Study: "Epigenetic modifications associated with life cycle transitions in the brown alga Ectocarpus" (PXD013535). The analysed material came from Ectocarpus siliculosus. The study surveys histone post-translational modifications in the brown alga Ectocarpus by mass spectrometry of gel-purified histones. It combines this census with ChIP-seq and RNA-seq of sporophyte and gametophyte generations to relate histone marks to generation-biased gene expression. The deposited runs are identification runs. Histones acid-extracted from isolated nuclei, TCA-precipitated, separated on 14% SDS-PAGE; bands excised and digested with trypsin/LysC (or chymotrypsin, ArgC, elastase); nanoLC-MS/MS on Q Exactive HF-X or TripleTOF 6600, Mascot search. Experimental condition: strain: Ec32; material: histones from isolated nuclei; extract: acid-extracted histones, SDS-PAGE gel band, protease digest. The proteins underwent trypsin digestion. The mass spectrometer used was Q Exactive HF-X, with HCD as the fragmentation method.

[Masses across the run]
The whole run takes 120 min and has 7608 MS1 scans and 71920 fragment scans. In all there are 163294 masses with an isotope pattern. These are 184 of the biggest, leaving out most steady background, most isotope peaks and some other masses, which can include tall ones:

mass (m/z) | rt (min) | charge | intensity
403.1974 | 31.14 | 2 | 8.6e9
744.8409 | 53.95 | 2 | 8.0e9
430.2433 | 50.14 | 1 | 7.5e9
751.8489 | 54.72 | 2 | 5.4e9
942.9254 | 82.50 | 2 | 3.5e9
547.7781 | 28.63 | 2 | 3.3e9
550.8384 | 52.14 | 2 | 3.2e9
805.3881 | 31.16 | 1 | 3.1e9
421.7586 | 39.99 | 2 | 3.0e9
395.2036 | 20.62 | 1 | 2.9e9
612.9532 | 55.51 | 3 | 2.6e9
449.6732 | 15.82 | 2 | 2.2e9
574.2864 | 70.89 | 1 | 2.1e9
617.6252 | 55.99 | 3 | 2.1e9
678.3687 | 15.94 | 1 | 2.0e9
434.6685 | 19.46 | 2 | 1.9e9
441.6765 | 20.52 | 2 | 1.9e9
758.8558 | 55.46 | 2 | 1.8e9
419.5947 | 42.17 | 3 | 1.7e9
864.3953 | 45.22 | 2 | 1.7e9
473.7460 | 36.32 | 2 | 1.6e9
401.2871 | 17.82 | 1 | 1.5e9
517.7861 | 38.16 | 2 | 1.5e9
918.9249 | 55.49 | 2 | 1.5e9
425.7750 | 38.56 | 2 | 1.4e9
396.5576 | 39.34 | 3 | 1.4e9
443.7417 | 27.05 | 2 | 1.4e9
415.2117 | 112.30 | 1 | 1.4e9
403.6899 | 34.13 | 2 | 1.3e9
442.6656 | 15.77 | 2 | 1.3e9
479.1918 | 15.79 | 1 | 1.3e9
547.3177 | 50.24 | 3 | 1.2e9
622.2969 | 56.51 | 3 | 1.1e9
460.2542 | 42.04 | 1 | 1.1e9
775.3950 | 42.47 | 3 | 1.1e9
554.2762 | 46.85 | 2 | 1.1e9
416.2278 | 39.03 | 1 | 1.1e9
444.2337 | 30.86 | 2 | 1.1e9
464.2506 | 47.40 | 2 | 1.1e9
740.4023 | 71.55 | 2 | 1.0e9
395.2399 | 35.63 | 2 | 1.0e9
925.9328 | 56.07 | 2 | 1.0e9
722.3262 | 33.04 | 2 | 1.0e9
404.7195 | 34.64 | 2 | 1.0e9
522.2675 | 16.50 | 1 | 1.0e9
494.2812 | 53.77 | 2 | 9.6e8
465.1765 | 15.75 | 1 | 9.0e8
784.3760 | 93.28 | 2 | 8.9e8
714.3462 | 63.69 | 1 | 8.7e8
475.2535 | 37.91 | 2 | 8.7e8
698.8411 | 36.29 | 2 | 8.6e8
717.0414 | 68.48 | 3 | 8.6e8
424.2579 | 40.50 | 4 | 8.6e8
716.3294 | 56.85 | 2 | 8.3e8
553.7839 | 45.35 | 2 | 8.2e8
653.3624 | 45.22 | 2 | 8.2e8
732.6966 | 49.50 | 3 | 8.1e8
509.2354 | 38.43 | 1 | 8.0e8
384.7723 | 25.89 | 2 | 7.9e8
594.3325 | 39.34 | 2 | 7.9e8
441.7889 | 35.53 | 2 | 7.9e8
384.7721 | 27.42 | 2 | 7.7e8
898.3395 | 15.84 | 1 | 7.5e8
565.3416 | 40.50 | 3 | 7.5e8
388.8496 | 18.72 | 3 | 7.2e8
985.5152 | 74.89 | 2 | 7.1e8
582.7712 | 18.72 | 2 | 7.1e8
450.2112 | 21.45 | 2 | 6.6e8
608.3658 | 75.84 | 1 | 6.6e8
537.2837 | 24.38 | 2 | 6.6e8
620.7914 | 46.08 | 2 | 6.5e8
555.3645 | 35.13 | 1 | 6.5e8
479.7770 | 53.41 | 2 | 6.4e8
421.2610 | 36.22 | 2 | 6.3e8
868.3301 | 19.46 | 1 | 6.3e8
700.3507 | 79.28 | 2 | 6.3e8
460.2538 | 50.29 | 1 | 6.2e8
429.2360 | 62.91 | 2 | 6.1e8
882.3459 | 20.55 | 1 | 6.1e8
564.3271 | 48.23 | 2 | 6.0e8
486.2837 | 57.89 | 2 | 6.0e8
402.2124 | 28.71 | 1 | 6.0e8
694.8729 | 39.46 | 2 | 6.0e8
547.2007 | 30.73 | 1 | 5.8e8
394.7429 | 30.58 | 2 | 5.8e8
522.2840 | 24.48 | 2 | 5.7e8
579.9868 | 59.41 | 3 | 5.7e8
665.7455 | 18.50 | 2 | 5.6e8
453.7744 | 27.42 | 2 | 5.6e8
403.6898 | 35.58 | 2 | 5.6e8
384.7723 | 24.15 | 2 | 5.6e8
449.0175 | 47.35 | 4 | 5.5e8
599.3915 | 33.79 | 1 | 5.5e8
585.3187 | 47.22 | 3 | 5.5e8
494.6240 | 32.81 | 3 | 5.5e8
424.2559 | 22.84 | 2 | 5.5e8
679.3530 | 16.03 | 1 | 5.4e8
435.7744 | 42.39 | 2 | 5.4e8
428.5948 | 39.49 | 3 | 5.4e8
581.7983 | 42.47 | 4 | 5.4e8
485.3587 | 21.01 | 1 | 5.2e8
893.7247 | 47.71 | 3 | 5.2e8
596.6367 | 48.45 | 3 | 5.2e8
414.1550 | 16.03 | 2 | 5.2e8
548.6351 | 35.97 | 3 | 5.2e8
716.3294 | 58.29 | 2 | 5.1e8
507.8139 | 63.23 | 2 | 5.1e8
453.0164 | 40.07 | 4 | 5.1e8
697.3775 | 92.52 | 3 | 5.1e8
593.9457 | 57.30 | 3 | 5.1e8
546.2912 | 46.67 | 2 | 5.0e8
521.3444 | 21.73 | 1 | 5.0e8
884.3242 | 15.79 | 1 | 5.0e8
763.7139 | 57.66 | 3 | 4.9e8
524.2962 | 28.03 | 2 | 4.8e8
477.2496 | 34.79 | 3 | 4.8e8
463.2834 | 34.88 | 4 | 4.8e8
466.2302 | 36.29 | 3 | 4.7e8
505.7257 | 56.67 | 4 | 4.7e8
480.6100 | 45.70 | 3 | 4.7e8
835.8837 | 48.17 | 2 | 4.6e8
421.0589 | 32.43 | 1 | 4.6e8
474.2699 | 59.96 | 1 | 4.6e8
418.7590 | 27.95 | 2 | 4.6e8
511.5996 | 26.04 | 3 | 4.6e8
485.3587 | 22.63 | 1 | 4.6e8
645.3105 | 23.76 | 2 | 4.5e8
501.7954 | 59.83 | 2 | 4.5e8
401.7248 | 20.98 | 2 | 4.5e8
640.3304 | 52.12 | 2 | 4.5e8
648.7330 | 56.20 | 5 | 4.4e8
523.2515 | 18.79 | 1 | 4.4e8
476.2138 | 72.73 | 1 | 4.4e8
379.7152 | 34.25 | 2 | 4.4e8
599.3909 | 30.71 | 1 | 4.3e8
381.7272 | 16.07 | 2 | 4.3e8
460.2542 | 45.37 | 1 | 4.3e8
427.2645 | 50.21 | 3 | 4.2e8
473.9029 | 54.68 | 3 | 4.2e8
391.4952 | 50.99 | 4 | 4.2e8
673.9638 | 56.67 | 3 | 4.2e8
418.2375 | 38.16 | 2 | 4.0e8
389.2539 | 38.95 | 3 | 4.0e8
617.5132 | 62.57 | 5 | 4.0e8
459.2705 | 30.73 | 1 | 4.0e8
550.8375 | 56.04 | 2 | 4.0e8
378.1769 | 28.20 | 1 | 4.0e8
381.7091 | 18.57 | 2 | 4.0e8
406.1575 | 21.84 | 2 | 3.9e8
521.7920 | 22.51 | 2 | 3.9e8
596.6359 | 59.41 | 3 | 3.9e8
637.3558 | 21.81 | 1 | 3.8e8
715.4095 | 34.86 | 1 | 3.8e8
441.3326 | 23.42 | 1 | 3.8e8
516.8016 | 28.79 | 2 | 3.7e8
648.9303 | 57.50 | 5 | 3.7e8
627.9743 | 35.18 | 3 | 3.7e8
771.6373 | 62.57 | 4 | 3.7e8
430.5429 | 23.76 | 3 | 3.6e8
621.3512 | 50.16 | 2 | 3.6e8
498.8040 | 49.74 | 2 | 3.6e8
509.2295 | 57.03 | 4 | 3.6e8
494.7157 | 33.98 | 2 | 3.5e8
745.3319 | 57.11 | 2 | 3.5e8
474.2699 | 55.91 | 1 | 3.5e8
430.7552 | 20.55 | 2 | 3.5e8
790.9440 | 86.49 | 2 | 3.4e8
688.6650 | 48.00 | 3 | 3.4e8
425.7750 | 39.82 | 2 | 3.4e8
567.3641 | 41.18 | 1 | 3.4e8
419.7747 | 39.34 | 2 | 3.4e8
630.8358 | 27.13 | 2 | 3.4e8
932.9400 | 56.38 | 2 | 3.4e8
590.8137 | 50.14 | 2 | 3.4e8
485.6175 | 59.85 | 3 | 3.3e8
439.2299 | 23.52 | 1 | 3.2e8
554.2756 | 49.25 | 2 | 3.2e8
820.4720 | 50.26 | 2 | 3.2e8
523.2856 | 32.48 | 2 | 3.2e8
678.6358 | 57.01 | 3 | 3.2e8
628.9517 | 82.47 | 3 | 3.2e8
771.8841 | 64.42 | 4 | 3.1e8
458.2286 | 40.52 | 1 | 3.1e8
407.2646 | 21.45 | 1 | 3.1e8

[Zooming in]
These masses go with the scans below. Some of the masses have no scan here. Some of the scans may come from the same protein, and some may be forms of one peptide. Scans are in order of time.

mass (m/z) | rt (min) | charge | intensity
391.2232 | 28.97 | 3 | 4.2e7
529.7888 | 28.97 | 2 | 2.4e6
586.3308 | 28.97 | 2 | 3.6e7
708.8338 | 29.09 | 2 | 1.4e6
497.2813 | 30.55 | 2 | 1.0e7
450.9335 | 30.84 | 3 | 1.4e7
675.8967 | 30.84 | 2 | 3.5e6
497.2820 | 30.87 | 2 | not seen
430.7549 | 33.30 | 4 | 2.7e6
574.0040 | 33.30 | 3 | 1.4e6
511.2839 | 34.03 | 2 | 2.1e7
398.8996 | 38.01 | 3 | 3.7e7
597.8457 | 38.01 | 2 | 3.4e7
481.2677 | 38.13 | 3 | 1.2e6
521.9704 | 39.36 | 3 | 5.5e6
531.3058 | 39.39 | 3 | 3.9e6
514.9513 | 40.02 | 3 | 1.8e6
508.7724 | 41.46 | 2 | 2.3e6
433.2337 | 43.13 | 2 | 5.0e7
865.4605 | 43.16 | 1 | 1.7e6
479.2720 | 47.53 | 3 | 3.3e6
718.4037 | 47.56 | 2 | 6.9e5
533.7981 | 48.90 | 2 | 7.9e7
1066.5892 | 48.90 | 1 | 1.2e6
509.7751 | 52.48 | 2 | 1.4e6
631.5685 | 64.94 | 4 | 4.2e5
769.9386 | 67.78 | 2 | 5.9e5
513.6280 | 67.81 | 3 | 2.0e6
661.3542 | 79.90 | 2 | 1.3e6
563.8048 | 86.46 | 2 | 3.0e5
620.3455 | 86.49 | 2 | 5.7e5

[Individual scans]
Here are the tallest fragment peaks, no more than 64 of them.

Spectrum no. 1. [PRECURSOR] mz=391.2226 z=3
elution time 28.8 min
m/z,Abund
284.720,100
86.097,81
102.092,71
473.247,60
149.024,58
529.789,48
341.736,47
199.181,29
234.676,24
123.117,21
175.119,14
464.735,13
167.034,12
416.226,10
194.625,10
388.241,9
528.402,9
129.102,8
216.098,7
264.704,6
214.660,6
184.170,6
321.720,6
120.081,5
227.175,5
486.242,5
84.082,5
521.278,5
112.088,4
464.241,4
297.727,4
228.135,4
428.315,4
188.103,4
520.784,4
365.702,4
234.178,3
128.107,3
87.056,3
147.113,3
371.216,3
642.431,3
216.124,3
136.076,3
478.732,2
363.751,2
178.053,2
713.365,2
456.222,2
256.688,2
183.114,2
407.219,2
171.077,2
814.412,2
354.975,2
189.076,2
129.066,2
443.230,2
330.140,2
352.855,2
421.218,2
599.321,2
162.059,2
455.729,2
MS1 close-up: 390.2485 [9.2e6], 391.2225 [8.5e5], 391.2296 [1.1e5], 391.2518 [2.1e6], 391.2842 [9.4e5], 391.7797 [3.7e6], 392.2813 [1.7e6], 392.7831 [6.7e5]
Ranked matches:
1. ILNTNIDGRR (confidence 99%)
Ion assignments: 175.119 y1 +R, 388.241 y3 +GR, 194.625 y3^2, 365.702 y6^2 +NID, 416.226 y7^2 +T, 473.247 y8^2 +N, 529.789 y9^2 +L, 227.175 b2 +IL, 371.216 y3-NH3, 486.242 y4-NH3, 599.321 y5-NH3, 713.365 y6-NH3, 814.412 y7-NH3, 407.219 y7-H2O^2, 464.241 y8-H2O^2, 464.735 y8-NH3^2, 520.784 y9-H2O^2, 521.278 y9-NH3^2, 199.181 a2, 188.103 internal NT-CO, 216.098 internal NT, 228.135 internal LN, 330.140 internal NTN, 86.097 immonium L/I, 87.056 immonium N, 112.088 immonium R-NH3

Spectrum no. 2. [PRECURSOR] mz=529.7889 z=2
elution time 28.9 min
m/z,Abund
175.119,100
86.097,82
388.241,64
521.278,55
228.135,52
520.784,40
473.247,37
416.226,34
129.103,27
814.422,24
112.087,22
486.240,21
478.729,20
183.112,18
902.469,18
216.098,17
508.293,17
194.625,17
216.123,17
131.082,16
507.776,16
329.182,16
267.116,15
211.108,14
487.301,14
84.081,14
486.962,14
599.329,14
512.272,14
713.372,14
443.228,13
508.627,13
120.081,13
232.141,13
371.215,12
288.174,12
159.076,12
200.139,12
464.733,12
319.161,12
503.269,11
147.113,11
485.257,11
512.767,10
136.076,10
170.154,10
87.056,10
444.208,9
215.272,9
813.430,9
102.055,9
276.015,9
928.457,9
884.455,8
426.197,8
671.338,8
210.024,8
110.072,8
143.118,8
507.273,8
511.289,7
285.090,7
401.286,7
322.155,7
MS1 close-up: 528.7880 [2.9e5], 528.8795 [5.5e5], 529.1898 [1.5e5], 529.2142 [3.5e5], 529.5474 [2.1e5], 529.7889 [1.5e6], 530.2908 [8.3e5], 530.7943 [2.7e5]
Against scan 1, this peptide measures about 113.08 Da lighter. The two peak together, so the shorter may have broken off the longer in the ion source. Shared peaks include scan 1's y1, y3, y7^2 and y8^2.
Ranked matches:
1. LNTNIDGRR (confidence 99%)
Ion assignments: 175.119 y1 +R, 388.241 y3 +GR, 503.269 y4 +D, 416.226 y7^2 +TNI, 473.247 y8^2 +N, 228.135 b2 +LN, 329.182 b3 +T, 443.228 b4 +N, 671.338 b6 +ID, 884.455 b8 +GR, 371.215 y3-NH3, 485.257 y4-H2O, 486.240 y4-NH3, 599.329 y5-NH3, 713.372 y6-NH3, 813.430 y7-H2O, 814.422 y7-NH3, 928.457 y8-NH3, 464.733 y8-NH3^2, 211.108 b2-NH3, 426.197 b4-NH3, 200.139 a2, 520.784 prec-H2O^2, 521.278 prec-NH3^2, 216.098 internal NT, 444.208 internal TNID, 86.097 immonium L/I, 87.056 immonium N, 112.087 immonium R-NH3

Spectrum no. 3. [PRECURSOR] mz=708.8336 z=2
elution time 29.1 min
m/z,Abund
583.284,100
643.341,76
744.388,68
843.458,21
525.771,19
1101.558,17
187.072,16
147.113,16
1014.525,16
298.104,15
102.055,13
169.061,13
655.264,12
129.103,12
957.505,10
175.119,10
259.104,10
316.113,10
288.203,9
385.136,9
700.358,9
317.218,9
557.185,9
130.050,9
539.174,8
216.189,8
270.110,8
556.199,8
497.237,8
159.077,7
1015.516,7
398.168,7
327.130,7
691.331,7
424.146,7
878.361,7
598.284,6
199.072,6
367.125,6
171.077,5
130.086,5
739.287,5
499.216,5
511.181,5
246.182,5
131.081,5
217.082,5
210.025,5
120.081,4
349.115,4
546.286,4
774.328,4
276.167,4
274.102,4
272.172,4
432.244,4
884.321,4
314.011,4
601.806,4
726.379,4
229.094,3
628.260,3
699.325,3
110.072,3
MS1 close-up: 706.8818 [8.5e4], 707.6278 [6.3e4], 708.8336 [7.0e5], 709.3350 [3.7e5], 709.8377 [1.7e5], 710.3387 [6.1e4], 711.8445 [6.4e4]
Ranked matches:
1. EGESGNVTPNDAVK (confidence 99%)
Ion assignments: 147.113 y1 +K, 246.182 y2 +V, 317.218 y3 +A, 432.244 y4 +D, 546.286 y5 +N, 643.341 y6 +P, 744.388 y7 +T, 843.458 y8 +V, 957.505 y9 +N, 1014.525 y10 +G, 1101.558 y11 +S, 187.072 b2 +EG, 316.113 b3 +E, 774.328 b8, 129.103 y1-H2O, 130.086 y1-NH3, 726.379 y7-H2O, 169.061 b2-H2O, 298.104 b3-H2O, 385.136 b4-H2O, 556.199 b6-H2O, 557.185 b6-NH3, 655.264 b7-H2O, 102.055 a1, 159.077 a2, 199.072 internal ES-H2O, 217.082 internal ES, 259.104 internal SGN, 274.102 internal GES, 327.130 internal PND, 398.168 internal PNDA, 497.237 internal PNDAV

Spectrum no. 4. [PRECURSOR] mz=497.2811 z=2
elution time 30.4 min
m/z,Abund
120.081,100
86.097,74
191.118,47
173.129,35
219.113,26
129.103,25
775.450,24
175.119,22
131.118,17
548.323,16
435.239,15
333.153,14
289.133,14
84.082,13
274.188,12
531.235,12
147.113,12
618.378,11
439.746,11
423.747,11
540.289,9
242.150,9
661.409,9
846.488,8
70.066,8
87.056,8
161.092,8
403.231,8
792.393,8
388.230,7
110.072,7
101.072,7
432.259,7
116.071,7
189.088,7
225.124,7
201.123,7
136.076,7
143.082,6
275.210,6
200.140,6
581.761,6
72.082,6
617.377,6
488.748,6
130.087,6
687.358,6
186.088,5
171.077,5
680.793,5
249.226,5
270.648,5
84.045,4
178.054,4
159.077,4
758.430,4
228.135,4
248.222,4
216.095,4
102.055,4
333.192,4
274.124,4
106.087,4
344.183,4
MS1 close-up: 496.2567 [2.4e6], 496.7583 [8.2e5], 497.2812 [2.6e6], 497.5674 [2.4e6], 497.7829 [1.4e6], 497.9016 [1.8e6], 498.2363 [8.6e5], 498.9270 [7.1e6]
Ranked matches:
1. FANLIC[Carbamidomethyl]KK (confidence 99%)
Ion assignments: 147.113 y1 +K, 275.210 y2 +K, 435.239 y3 +C[Carbamidomethyl], 548.323 y4 +I, 661.409 y5 +L, 775.450 y6 +N, 388.230 y6^2, 846.488 y7 +A, 423.747 y7^2, 219.113 b2 +FA, 333.153 b3 +N, 129.103 y1-H2O, 130.087 y1-NH3, 758.430 y6-NH3, 191.118 a2, 186.088 internal AN, 200.140 internal NL-CO, 228.135 internal NL, 274.124 internal IC[Carbamidomethyl], 289.133 internal C[Carbamidomethyl]K, 84.082 immonium K-NH3, 86.097 immonium L/I, 87.056 immonium N, 120.081 immonium F

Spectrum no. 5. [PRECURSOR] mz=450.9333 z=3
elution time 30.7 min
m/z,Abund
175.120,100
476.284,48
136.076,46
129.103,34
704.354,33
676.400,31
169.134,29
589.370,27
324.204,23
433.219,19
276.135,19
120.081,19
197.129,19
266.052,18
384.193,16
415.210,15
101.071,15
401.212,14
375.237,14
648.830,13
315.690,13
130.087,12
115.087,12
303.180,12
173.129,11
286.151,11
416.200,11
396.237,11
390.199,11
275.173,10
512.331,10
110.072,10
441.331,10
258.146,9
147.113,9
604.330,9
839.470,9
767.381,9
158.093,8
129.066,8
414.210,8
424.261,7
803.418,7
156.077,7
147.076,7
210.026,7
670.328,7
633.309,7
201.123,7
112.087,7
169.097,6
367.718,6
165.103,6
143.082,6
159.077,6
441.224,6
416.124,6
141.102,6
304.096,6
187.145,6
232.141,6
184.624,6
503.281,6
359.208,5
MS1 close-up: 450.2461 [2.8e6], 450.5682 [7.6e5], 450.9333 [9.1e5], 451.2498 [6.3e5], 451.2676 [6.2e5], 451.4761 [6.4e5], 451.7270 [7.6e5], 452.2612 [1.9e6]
Ranked matches:
1. RKVQYSLTSIR (confidence 99%)
Ion assignments: 175.120 y1 +R, 375.237 y3 +SI, 476.284 y4 +T, 589.370 y5 +L, 676.400 y6 +S, 839.470 y7 +Y, 512.331 b4, 158.093 y1-NH3, 101.071 immonium Q, 112.087 immonium R-NH3, 136.076 immonium Y

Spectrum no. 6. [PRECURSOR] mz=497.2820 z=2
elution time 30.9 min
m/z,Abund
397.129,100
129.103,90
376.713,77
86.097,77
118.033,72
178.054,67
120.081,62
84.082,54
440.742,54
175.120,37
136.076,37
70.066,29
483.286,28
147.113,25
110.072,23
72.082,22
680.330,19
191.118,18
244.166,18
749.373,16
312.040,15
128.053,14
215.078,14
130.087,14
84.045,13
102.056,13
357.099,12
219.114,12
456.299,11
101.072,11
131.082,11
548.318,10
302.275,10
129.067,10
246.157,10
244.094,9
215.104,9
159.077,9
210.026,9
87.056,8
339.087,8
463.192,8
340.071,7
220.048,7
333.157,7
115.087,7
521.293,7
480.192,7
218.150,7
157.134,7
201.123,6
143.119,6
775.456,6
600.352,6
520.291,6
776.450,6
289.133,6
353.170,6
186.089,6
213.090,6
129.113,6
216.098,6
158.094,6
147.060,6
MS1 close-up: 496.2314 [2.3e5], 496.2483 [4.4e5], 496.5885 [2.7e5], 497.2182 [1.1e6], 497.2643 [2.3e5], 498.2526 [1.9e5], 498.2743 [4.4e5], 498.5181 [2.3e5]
The same precursor as scan 4 and at about the same time. Shared peaks include scan 4's b2, b3, y1 and y6.
Ranked matches:
1. FANLIC[Carbamidomethyl]KK (confidence 95%)
Ion assignments: 147.113 y1 +K, 775.456 y6, 219.114 b2 +FA, 333.157 b3 +N, 129.103 y1-H2O, 130.087 y1-NH3, 191.118 a2, 84.082 immonium K-NH3, 86.097 immonium L/I, 87.056 immonium N, 120.081 immonium F

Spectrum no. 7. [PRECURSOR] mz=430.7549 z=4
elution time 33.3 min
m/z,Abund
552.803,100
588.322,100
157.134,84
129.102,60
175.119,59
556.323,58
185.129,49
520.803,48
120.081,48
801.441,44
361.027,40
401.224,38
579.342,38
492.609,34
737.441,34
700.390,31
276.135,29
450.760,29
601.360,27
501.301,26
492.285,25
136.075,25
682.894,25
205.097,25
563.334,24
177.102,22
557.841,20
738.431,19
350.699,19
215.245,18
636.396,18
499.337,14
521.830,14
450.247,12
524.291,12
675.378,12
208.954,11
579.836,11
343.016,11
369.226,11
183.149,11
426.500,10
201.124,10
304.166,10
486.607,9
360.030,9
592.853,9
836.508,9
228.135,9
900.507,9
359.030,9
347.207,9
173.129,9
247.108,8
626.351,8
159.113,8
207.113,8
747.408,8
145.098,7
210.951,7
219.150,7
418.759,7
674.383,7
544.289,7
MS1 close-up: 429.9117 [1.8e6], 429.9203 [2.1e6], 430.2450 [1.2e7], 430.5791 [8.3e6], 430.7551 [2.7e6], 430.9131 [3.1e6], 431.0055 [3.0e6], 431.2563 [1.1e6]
Ranked matches:
1. KVQYSLTSIRGVGRR (confidence 90%)
Ion assignments: 175.119 y1 +R, 501.301 y9^2, 557.841 y10^2 +L, 601.360 y11^2 +S, 682.894 y12^2 +Y, 592.853 y11-NH3^2, 674.383 y12-NH3^2, 588.322 b5-H2O, 579.836 b10-H2O^2, 426.500 prec-NH3^4, 136.075 immonium Y
Likely co-fragmented peptide: IAGFVTHLM[Oxidation]KR [z=3] - 185.129 b2, 450.247 y3, 563.334 y4, 700.390 y5, 801.441 y6, 900.507 y7

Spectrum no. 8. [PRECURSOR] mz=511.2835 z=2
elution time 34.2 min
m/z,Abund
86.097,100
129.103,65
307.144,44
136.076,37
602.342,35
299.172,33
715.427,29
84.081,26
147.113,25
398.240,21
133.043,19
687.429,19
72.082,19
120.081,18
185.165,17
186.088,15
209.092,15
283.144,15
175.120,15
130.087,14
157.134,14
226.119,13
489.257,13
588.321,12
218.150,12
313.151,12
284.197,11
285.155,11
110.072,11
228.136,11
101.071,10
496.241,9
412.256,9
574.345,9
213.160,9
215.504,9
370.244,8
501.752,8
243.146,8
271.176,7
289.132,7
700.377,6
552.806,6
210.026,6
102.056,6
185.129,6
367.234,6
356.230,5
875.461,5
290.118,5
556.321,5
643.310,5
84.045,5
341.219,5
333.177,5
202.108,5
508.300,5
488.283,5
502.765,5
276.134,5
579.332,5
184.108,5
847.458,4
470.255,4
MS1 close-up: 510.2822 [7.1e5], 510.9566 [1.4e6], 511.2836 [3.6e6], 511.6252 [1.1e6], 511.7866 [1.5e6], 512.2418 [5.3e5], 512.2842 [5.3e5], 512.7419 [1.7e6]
Ranked matches:
1. RFANLIC[Carbamidomethyl]K (confidence 98%)
Ion assignments: 147.113 y1 +K, 307.144 y2 +C[Carbamidomethyl], 489.257 b4, 602.342 b5 +L, 715.427 b6 +I, 875.461 b7 +C[Carbamidomethyl], 129.103 y1-H2O, 130.087 y1-NH3, 289.132 y2-H2O, 290.118 y2-NH3, 574.345 a5, 687.429 a6, 847.458 a7, 299.172 internal ANL, 341.219 internal NLI, 412.256 internal ANLI, 84.081 immonium K-NH3, 86.097 immonium L/I, 120.081 immonium F, 133.043 immonium C(cam)

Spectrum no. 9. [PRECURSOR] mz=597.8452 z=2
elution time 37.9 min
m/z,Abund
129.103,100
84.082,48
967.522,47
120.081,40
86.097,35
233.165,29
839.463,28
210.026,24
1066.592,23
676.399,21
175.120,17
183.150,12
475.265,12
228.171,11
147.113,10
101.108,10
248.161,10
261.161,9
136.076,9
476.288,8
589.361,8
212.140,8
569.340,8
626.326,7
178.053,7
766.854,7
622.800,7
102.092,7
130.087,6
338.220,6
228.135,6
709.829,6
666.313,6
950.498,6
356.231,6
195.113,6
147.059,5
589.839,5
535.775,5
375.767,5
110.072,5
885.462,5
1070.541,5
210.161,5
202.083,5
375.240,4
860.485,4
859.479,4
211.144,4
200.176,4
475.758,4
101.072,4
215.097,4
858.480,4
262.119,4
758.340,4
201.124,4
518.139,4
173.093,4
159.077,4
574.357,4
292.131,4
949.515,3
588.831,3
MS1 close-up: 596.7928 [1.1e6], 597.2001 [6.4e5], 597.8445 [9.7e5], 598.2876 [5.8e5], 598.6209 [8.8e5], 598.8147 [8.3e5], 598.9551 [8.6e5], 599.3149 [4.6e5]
Against scan 5, the neutral mass is about 156.10 Da lighter. The peaks in common include scan 5's y1, y3, y4, y6 and y7. Shifted by that mass: that scan's b4 to 356.231 (b3 here).
Ranked matches:
1. KVQYSLTSIR (confidence 99%)
Ion assignments: 175.120 y1 +R, 375.240 y3 +SI, 476.288 y4 +T, 676.399 y6 +SL, 839.463 y7 +Y, 967.522 y8 +Q, 1066.592 y9 +V, 228.171 b2 +KV, 356.231 b3 +Q, 949.515 y8-H2O, 950.498 y8-NH3, 475.265 y8-H2O^2, 210.161 b2-H2O, 211.144 b2-NH3, 338.220 b3-H2O, 101.108 a1, 200.176 a2, 84.082 immonium K-NH3, 86.097 immonium L/I, 101.072 immonium Q, 136.076 immonium Y

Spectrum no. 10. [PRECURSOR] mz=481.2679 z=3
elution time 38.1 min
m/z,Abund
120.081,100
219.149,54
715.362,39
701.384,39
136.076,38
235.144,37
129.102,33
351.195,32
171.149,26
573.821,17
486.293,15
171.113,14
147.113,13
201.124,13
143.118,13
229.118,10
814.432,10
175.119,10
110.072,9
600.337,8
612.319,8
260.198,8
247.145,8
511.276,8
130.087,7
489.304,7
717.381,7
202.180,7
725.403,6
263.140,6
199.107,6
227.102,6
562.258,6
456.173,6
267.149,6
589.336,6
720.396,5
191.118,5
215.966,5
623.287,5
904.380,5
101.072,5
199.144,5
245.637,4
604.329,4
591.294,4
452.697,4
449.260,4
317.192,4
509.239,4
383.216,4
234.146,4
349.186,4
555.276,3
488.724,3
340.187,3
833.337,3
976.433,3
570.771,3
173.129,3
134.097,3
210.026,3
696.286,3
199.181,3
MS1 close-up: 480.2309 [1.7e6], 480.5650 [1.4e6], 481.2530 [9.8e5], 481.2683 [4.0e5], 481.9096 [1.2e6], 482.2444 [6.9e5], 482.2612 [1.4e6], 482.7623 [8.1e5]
Ranked matches:
1. PPTPPVQLTGHAAR (confidence 65%)
Ion assignments: 175.119 y1 +R, 317.192 y3 +AA, 511.276 y5 +GH, 612.319 y6 +T, 725.403 y7 +L, 573.821 y11^2, 589.336 b6, 717.381 b7 +Q, 101.072 immonium Q, 110.072 immonium H

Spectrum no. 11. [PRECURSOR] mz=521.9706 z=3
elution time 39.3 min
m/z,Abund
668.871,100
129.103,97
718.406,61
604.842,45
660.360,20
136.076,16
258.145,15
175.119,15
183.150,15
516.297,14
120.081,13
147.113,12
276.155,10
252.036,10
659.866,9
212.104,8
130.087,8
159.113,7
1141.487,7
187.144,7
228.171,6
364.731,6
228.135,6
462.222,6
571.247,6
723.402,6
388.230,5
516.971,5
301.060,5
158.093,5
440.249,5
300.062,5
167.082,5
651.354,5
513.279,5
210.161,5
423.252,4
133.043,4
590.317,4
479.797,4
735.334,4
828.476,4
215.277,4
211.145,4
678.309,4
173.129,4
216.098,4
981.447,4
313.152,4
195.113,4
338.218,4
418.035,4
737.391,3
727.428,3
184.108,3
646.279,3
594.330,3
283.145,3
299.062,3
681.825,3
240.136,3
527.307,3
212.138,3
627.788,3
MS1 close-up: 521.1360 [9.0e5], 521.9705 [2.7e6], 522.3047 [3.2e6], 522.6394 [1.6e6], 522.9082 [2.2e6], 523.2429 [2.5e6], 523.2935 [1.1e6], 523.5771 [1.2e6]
Against scan 7, this peptide measures about 156.10 Da lighter. The peaks in common include that scan's y1. Moved by the same mass, divided by the ion's charge: scan 7's y9^2 to 423.252 (y8^2 here), y10^2 to 479.797 (y9^2 here), y12^2 to 604.842 (y11^2 here).
Ranked matches:
1. KVQYSLTSIRGVGR (confidence 99%)
Ion assignments: 175.119 y1 +R, 388.230 y4 +GVG, 423.252 y8^2, 479.797 y9^2 +L, 604.842 y11^2 +YS, 668.871 y12^2 +Q, 718.406 y13^2 +V, 228.171 b2 +KV, 158.093 y1-NH3, 527.307 y5-NH3, 727.428 y7-NH3, 828.476 y8-NH3, 659.866 y12-H2O^2, 660.360 y12-NH3^2, 210.161 b2-H2O, 211.145 b2-NH3, 338.218 b3-H2O, 516.297 prec-NH3^3, 228.135 internal VQ, 136.076 immonium Y

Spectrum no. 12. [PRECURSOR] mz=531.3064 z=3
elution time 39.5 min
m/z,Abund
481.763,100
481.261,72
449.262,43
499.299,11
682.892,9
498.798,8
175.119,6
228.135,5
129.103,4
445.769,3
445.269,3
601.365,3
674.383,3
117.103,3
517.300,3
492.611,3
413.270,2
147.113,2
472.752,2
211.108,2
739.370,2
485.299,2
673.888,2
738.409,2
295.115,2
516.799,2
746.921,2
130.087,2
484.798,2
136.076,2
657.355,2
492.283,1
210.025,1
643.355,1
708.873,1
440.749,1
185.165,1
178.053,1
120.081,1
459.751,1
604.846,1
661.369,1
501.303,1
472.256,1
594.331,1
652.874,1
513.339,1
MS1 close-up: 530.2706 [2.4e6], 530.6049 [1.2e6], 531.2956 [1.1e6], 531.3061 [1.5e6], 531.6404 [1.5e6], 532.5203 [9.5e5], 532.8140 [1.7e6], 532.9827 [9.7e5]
Compared with scan 7, this peptide measures about 128.09 Da lighter. Recurring here: scan 7's y1, y9^2, y11^2 and y12^2.
Ranked matches:
1. VQYSLTSIRGVGRR (confidence 90%)
Ion assignments: 175.119 y1 +R, 501.303 y9^2, 601.365 y11^2 +SL, 682.892 y12^2 +Y, 746.921 y13^2 +Q, 228.135 b2 +VQ, 673.888 y12-H2O^2, 674.383 y12-NH3^2, 738.409 y13-NH3^2, 211.108 b2-NH3, 594.331 b11-NH3^2, 136.076 immonium Y

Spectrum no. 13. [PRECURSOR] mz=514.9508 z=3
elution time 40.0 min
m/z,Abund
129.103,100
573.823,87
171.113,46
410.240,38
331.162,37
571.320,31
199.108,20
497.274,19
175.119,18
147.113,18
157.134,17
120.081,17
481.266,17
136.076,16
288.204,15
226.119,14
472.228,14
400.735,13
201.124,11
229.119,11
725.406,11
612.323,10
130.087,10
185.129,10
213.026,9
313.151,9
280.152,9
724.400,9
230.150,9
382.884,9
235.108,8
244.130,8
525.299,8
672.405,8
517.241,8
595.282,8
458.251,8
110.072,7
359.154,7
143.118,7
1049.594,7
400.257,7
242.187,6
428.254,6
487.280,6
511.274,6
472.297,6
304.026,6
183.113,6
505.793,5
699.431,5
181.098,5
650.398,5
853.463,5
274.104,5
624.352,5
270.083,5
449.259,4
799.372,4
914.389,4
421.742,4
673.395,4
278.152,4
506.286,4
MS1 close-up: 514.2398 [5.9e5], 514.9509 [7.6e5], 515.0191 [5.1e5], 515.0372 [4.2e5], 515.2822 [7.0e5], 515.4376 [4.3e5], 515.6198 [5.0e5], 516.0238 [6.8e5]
Ranked matches:
1. TPPTPPVQLTGHAAR (confidence 99%)
Ion assignments: 175.119 y1 +R, 511.274 y5, 612.323 y6 +T, 725.406 y7 +L, 853.463 y8 +Q, 1049.594 y10 +PV, 525.299 y10^2, 573.823 y11^2 +P, 624.352 y12^2 +T, 481.266 y14^3 +PP, 199.108 b2 +TP, 181.098 b2-H2O, 278.152 b3-H2O, 171.113 a2, 110.072 immonium H

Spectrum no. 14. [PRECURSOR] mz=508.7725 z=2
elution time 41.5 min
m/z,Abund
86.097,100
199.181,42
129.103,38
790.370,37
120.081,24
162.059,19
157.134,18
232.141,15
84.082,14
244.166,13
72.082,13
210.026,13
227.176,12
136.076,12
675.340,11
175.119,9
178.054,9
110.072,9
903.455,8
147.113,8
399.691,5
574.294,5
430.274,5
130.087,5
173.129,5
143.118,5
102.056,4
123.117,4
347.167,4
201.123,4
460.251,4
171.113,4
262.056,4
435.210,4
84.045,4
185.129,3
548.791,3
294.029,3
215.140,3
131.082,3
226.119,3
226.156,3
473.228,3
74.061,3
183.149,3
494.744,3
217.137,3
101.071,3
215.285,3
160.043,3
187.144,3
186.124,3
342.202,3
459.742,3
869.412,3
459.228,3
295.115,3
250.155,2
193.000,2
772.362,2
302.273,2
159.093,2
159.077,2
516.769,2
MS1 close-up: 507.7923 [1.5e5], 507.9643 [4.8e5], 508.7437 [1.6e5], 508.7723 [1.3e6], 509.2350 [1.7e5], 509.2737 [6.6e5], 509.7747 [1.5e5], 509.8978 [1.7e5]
Ranked matches:
1. ILN[Deamidated]TNIDGR (confidence 99%)
Ion assignments: 175.119 y1 +R, 232.141 y2 +G, 347.167 y3 +D, 460.251 y4 +I, 574.294 y5 +N, 675.340 y6 +T, 790.370 y7 +N[Deamidated], 903.455 y8 +L, 227.176 b2 +IL, 342.202 b3 +N[Deamidated], 772.362 y7-H2O, 199.181 a2, 74.061 immonium T, 86.097 immonium L/I

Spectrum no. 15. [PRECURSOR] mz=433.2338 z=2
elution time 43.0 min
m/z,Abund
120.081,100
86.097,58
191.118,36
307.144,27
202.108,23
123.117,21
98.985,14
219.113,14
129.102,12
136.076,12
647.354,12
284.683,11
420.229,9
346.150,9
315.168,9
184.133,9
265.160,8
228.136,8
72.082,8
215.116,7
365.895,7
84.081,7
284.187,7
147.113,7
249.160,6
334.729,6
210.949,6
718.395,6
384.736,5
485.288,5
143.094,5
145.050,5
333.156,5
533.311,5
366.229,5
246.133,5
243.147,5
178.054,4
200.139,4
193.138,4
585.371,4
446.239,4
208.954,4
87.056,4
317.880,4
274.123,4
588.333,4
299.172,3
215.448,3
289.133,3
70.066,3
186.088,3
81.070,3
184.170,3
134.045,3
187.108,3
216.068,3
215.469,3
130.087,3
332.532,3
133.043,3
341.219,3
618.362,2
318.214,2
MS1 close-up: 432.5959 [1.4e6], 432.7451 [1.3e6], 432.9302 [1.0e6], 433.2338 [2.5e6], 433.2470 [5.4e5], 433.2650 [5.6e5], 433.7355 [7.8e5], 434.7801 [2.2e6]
Compared with scan 4, this peptide measures about 128.09 Da lighter. Recurring here: scan 4's b2, b3 and y1. Shifted by that mass: that scan's y3 to 307.144 (y2 here), y4 to 420.229 (y3 here), y5 to 533.311 (y4 here), y6 to 647.354 (y5 here), y7 to 718.395 (y6 here).
Ranked matches:
1. FANLIC[Carbamidomethyl]K (confidence 99%)
Ion assignments: 147.113 y1 +K, 307.144 y2 +C[Carbamidomethyl], 420.229 y3 +I, 533.311 y4 +L, 647.354 y5 +N, 718.395 y6 +A, 219.113 b2 +FA, 333.156 b3 +N, 446.239 b4 +L, 129.102 y1-H2O, 130.087 y1-NH3, 289.133 y2-H2O, 191.118 a2, 186.088 internal AN, 200.139 internal NL-CO, 228.136 internal NL, 274.123 internal IC[Carbamidomethyl], 299.172 internal ANL, 341.219 internal NLI, 84.081 immonium K-NH3, 86.097 immonium L/I, 87.056 immonium N, 120.081 immonium F, 133.043 immonium C(cam)

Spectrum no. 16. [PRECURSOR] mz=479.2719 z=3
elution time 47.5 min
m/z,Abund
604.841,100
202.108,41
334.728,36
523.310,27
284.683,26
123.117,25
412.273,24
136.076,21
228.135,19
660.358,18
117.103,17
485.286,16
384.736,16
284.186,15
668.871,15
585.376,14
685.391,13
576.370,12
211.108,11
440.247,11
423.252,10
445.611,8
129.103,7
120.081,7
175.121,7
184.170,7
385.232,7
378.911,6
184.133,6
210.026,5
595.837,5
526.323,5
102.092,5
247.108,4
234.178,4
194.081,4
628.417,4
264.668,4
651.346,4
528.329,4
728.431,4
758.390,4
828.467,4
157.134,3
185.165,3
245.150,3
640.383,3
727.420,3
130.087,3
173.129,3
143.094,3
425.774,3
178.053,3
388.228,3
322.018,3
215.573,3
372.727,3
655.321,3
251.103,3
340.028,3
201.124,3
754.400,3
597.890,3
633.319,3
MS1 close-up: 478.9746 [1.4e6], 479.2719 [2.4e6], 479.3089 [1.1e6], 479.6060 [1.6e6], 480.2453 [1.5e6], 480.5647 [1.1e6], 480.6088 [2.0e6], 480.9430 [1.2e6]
Relative to scan 11, the neutral mass is about 128.10 Da lighter. Shared peaks include that scan's y1, y4, y8^2, y11^2 and y12^2.
Ranked matches:
1. VQYSLTSIRGVGR (confidence 99%)
Ion assignments: 175.121 y1 +R, 388.228 y4 +GVG, 372.727 y7^2 +SIR, 423.252 y8^2 +T, 523.310 y10^2 +SL, 604.841 y11^2 +Y, 668.871 y12^2 +Q, 228.135 b2 +VQ, 640.383 y6-NH3, 727.420 y7-NH3, 828.467 y8-NH3, 595.837 y11-H2O^2, 660.358 y12-NH3^2, 211.108 b2-NH3, 136.076 immonium Y

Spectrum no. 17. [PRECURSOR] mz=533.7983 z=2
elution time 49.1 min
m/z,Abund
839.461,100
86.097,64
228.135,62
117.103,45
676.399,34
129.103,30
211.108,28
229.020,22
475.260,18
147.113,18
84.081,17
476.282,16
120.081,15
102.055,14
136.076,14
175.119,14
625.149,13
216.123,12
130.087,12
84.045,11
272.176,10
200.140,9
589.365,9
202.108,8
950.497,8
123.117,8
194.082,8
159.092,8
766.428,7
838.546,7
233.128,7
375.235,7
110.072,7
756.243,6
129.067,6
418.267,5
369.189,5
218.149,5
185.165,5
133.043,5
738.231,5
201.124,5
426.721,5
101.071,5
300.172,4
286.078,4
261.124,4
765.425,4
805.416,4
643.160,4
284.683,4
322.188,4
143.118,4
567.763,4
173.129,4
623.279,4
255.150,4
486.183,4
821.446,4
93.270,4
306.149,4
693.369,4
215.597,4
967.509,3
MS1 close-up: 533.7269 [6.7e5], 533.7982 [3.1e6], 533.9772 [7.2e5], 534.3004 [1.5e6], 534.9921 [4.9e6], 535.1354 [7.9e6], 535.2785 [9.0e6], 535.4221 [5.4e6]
Against scan 9, this peptide measures about 128.09 Da lighter. The peaks in common include that scan's y1, y3, y4, y6 and y7. Shifted by that mass: that scan's b3 to 228.135 (b2 here).
Ranked matches:
1. VQYSLTSIR (confidence 99%)
Ion assignments: 175.119 y1 +R, 375.235 y3 +SI, 476.282 y4 +T, 589.365 y5 +L, 676.399 y6 +S, 839.461 y7 +Y, 228.135 b2 +VQ, 821.446 y7-H2O, 950.497 y8-NH3, 475.260 y8-H2O^2, 211.108 b2-NH3, 200.140 a2, 173.129 internal SL-CO, 201.124 internal SL, 84.045 immonium Q-NH3, 86.097 immonium L/I, 101.071 immonium Q, 136.076 immonium Y

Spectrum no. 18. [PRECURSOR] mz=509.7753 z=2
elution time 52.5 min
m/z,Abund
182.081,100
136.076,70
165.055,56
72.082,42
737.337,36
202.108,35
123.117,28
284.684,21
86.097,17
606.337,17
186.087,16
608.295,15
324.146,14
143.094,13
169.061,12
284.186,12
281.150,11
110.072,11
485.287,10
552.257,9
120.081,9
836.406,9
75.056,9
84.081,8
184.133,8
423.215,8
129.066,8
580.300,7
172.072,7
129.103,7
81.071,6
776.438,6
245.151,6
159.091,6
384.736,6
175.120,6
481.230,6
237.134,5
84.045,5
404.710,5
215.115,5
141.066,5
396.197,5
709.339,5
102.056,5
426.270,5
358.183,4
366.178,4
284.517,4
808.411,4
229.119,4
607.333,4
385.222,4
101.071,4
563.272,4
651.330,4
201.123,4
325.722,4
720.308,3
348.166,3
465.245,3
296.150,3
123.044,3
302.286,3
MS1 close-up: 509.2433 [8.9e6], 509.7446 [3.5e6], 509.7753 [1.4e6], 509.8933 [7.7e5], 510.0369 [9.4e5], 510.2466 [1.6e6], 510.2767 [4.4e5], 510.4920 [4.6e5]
Ranked matches:
1. GGGAGLGGGLFR (confidence 35%)
Ion assignments: 175.120 y1 +R, 606.337 y6, 776.438 y8 +GL, 172.072 b3 +GGG, 86.097 immonium L/I, 120.081 immonium F

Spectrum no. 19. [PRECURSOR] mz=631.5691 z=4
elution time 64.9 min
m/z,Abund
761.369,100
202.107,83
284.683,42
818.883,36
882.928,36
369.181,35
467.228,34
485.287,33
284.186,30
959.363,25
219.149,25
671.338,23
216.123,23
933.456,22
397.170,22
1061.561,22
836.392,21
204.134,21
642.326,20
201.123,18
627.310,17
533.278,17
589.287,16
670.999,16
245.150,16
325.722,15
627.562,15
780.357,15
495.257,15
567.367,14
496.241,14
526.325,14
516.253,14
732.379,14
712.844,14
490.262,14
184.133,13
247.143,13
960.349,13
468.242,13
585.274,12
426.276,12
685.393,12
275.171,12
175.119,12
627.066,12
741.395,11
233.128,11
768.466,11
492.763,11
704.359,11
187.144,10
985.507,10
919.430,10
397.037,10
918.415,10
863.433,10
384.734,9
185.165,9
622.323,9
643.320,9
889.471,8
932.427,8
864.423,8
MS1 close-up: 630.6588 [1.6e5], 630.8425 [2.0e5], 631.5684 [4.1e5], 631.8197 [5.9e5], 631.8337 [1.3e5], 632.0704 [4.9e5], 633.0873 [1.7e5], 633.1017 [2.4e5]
Ranked matches:
1. QGDLVFVKDPYGIGPRDDEFAGK (confidence 90%)
Ion assignments: 204.134 y2 +GK, 275.171 y3 +A, 712.844 y13^2, 761.369 y14^2 +P, 818.883 y15^2 +D, 882.928 y16^2 +K, 670.999 y18^3 +FV, 919.430 y8-H2O, 397.170 b4-NH3, 495.257 b5-H2O, 496.241 b5-NH3, 642.326 b6-H2O, 741.395 b7-H2O, 985.507 b9-NH3, 492.763 b9-H2O^2, 627.066 prec-H2O^4, 627.310 prec-NH3^4, 490.262 internal FVKD, 627.562 prec-NH3^4+i, 671.338 y18^3+i

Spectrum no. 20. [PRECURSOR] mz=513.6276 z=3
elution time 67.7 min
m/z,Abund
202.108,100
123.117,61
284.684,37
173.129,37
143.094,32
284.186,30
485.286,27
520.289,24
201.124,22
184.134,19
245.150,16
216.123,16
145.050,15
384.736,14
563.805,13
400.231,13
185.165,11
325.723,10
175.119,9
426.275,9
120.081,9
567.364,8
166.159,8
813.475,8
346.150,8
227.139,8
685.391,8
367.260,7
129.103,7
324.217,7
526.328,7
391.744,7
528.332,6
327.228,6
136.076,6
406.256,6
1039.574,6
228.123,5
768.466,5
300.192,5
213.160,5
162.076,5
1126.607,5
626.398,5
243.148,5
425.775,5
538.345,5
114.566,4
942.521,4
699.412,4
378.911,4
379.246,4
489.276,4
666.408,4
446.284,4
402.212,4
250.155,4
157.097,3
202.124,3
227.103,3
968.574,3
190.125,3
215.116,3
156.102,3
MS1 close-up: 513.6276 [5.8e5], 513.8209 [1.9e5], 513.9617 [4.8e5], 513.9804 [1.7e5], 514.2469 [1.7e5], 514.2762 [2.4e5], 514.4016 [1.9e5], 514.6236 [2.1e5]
Ranked matches:
1. SLVISPEFQHILR (confidence 99%)
Ion assignments: 175.119 y1 +R, 538.345 y4 +HIL, 666.408 y5 +Q, 813.475 y6 +F, 942.521 y7 +E, 1039.574 y8 +P, 520.289 y8^2, 1126.607 y9 +S, 563.805 y9^2, 201.124 b2 +SL, 300.192 b3 +V, 173.129 a2, 120.081 immonium F

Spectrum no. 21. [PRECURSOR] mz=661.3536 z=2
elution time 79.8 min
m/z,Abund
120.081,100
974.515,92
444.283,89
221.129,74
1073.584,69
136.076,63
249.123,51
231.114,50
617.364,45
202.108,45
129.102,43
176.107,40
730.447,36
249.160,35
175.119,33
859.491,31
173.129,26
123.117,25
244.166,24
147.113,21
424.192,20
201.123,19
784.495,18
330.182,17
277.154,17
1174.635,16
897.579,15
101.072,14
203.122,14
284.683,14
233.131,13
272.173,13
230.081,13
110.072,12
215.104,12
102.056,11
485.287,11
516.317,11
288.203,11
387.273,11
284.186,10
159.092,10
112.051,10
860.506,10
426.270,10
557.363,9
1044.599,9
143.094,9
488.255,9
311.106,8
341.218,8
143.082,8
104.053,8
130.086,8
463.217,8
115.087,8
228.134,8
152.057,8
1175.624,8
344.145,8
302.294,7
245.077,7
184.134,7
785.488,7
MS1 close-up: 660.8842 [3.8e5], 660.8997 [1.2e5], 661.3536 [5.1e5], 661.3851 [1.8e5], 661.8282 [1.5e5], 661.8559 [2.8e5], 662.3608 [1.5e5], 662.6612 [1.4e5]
Ranked matches:
1. FTVDELTEVIR (confidence 99%)
Ion assignments: 175.119 y1 +R, 288.203 y2 +I, 387.273 y3 +V, 516.317 y4 +E, 617.364 y5 +T, 730.447 y6 +L, 859.491 y7 +E, 974.515 y8 +D, 1073.584 y9 +V, 1174.635 y10 +T, 249.123 b2 +FT, 463.217 b4 +VD, 231.114 b2-H2O, 330.182 b3-H2O, 221.129 a2, 173.129 internal TV-CO, 201.123 internal TV, 215.104 internal VD, 245.077 internal DE, 344.145 internal VDE, 102.056 immonium E, 120.081 immonium F
Likely co-fragmented peptide: LYM[Oxidation]INLIPSLK [z=2] - 147.113 y1, 277.154 b2, 424.192 b3, 444.283 y4, 557.363 y5, 784.495 y7, 897.579 y8

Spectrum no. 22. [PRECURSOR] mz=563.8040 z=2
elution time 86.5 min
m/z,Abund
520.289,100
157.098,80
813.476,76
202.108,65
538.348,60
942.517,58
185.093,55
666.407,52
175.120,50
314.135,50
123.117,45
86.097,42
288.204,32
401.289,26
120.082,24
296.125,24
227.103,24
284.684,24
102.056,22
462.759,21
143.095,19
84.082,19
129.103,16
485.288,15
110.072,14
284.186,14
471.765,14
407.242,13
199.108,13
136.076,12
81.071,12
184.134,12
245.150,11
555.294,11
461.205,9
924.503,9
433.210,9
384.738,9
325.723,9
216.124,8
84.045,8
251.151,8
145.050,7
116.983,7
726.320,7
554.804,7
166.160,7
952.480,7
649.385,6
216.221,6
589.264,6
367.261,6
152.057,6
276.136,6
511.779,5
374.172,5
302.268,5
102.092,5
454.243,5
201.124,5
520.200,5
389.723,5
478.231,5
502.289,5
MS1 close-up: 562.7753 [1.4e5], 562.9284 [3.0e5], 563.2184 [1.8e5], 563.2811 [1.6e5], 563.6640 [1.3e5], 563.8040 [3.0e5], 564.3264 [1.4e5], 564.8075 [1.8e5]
Relative to scan 20, this peptide measures about 412.27 Da lighter. Recurring here: scan 20's y1, y4, y5, y6, y7 and y8^2.
Ranked matches:
1. SPEFQHILR (confidence 99%)
Ion assignments: 175.120 y1 +R, 288.204 y2 +L, 401.289 y3 +I, 538.348 y4 +H, 666.407 y5 +Q, 813.476 y6 +F, 407.242 y6^2, 942.517 y7 +E, 471.765 y7^2, 520.289 y8^2 +P, 185.093 b2 +SP, 314.135 b3 +E, 461.205 b4 +F, 589.264 b5 +Q, 726.320 b6 +H, 649.385 y5-NH3, 924.503 y7-H2O, 462.759 y7-H2O^2, 511.779 y8-NH3^2, 296.125 b3-H2O, 157.098 a2, 433.210 a4, 554.804 prec-H2O^2, 555.294 prec-NH3^2, 199.108 internal PE-CO, 227.103 internal PE, 251.151 internal HI, 276.136 internal FQ, 374.172 internal PEF, 84.045 immonium E-H2O, 86.097 immonium L/I, 102.056 immonium E, 110.072 immonium H, 120.082 immonium F

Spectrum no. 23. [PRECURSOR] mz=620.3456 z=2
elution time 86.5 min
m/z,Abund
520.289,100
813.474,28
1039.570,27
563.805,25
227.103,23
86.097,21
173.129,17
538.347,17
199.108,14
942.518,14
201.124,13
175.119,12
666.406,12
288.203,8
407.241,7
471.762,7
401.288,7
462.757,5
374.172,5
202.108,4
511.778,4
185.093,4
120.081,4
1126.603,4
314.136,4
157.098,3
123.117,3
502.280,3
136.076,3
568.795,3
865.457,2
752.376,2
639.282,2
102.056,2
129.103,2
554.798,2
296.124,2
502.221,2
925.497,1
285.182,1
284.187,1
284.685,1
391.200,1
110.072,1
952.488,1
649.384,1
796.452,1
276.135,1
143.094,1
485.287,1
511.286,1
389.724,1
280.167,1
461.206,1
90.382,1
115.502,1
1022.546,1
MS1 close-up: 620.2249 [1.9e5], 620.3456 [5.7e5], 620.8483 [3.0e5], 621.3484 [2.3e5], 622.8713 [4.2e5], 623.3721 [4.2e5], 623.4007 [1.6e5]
Against scan 22, the neutral mass is about 113.08 Da heavier. The two peak together, so the shorter may have broken off the longer in the ion source. Recurring here: scan 22's y3, y4, y5, y6, y6^2, y7, y7^2 and y8^2.
Ranked matches:
1. ISPEFQHILR (confidence 99%)
Ion assignments: 175.119 y1 +R, 288.203 y2 +L, 401.288 y3 +I, 538.347 y4 +H, 666.406 y5 +Q, 813.474 y6 +F, 407.241 y6^2, 942.518 y7 +E, 471.762 y7^2, 1039.570 y8 +P, 520.289 y8^2, 1126.603 y9 +S, 563.805 y9^2, 201.124 b2 +IS, 952.488 b8, 649.384 y5-NH3, 796.452 y6-NH3, 925.497 y7-NH3, 462.757 y7-H2O^2, 1022.546 y8-NH3, 511.286 y8-H2O^2, 511.778 y8-NH3^2, 554.798 y9-H2O^2, 280.167 b3-H2O, 173.129 a2, 157.098 internal SP-CO, 185.093 internal SP, 199.108 internal PE-CO, 227.103 internal PE, 276.135 internal FQ, 296.124 internal SPE-H2O, 314.136 internal SPE, 374.172 internal PEF, 461.206 internal SPEF, 752.376 internal PEFQHI, 86.097 immonium L/I, 102.056 immonium E, 110.072 immonium H, 120.081 immonium F

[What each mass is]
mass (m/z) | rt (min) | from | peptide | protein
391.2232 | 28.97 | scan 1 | ILNTNIDGRR | 40S ribosomal protein S18 (D8LGL2)
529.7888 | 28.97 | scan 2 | LNTNIDGRR | 40S ribosomal protein S18 (D8LGL2)
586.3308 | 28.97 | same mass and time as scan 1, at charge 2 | ILNTNIDGRR | 40S ribosomal protein S18 (D8LGL2)
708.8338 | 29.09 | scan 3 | EGESGNVTPNDAVK | Uncharacterized protein (D7FXF3)
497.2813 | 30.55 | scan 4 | FANLIC[Carbamidomethyl]KK | 40S ribosomal protein S18 (D8LGL2)
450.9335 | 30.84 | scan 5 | RKVQYSLTSIR | 40S ribosomal protein S18 (D8LGL2)
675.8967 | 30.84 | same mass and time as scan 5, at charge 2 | RKVQYSLTSIR | 40S ribosomal protein S18 (D8LGL2)
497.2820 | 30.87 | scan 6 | FANLIC[Carbamidomethyl]KK | 40S ribosomal protein S18 (D8LGL2)
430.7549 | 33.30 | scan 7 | KVQYSLTSIRGVGRR | 40S ribosomal protein S18 (D8LGL2)
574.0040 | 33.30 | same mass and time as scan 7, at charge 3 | KVQYSLTSIRGVGRR | 40S ribosomal protein S18 (D8LGL2)
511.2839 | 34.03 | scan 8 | RFANLIC[Carbamidomethyl]K | 40S ribosomal protein S18 (D8LGL2)
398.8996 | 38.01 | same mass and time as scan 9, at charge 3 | KVQYSLTSIR | 40S ribosomal protein S18 (D8LGL2)
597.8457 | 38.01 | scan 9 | KVQYSLTSIR | 40S ribosomal protein S18 (D8LGL2)
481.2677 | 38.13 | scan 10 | PPTPPVQLTGHAAR (uncertain) | Uncharacterized protein (D7FKI3), if the peptide is right
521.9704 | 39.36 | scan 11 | KVQYSLTSIRGVGR | 40S ribosomal protein S18 (D8LGL2)
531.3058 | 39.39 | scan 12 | VQYSLTSIRGVGRR | 40S ribosomal protein S18 (D8LGL2)
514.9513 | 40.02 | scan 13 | TPPTPPVQLTGHAAR | Uncharacterized protein (D7FKI3)
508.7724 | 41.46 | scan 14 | ILN[Deamidated]TNIDGR | 40S ribosomal protein S18 (D8LGL2)
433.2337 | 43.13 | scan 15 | FANLIC[Carbamidomethyl]K | 40S ribosomal protein S18 (D8LGL2)
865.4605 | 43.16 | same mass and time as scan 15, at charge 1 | FANLIC[Carbamidomethyl]K | 40S ribosomal protein S18 (D8LGL2)
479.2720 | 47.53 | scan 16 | VQYSLTSIRGVGR | 40S ribosomal protein S18 (D8LGL2)
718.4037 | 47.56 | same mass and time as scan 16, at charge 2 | VQYSLTSIRGVGR | 40S ribosomal protein S18 (D8LGL2)
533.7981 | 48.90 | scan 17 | VQYSLTSIR | 40S ribosomal protein S18 (D8LGL2)
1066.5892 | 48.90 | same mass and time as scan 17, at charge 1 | VQYSLTSIR | 40S ribosomal protein S18 (D8LGL2)
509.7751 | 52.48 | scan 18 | GGGAGLGGGLFR (only a guess) | Uncharacterized protein (D7FKI3), if the peptide is right
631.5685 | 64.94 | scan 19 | QGDLVFVKDPYGIGPRDDEFAGK | Uncharacterized protein (D7FXF3)
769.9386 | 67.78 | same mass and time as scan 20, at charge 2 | SLVISPEFQHILR | 40S ribosomal protein S18 (D8LGL2)
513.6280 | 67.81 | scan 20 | SLVISPEFQHILR | 40S ribosomal protein S18 (D8LGL2)
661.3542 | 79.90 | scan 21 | FTVDELTEVIR | Uncharacterized protein (D7FKI3)
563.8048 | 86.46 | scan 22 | SPEFQHILR | 40S ribosomal protein S18 (D8LGL2)
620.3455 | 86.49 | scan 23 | ISPEFQHILR | 40S ribosomal protein S18 (D8LGL2)

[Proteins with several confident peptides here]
- Scans 1, 2, 4, 5, 6, 7, 8, 9, 11, 12, 14, 15, 16, 17, 20, 22 and 23: 16 peptides of 40S ribosomal protein S18 (Esi_0174_0006, D8LGL2). These scans cover residues 42-87 of its 192 residues.
- Scans 3 and 19: 2 peptides of Uncharacterized protein (Esi_0327_0010, D7FXF3). These scans cover residues 59-95 of its 139 residues.
- Scans 13 and 21: 2 peptides of Uncharacterized protein (Esi_0144_0049, D7FKI3). These scans cover residues 2-16 and 63-73 of its 197 residues. Scans 10 and 18 may belong here too.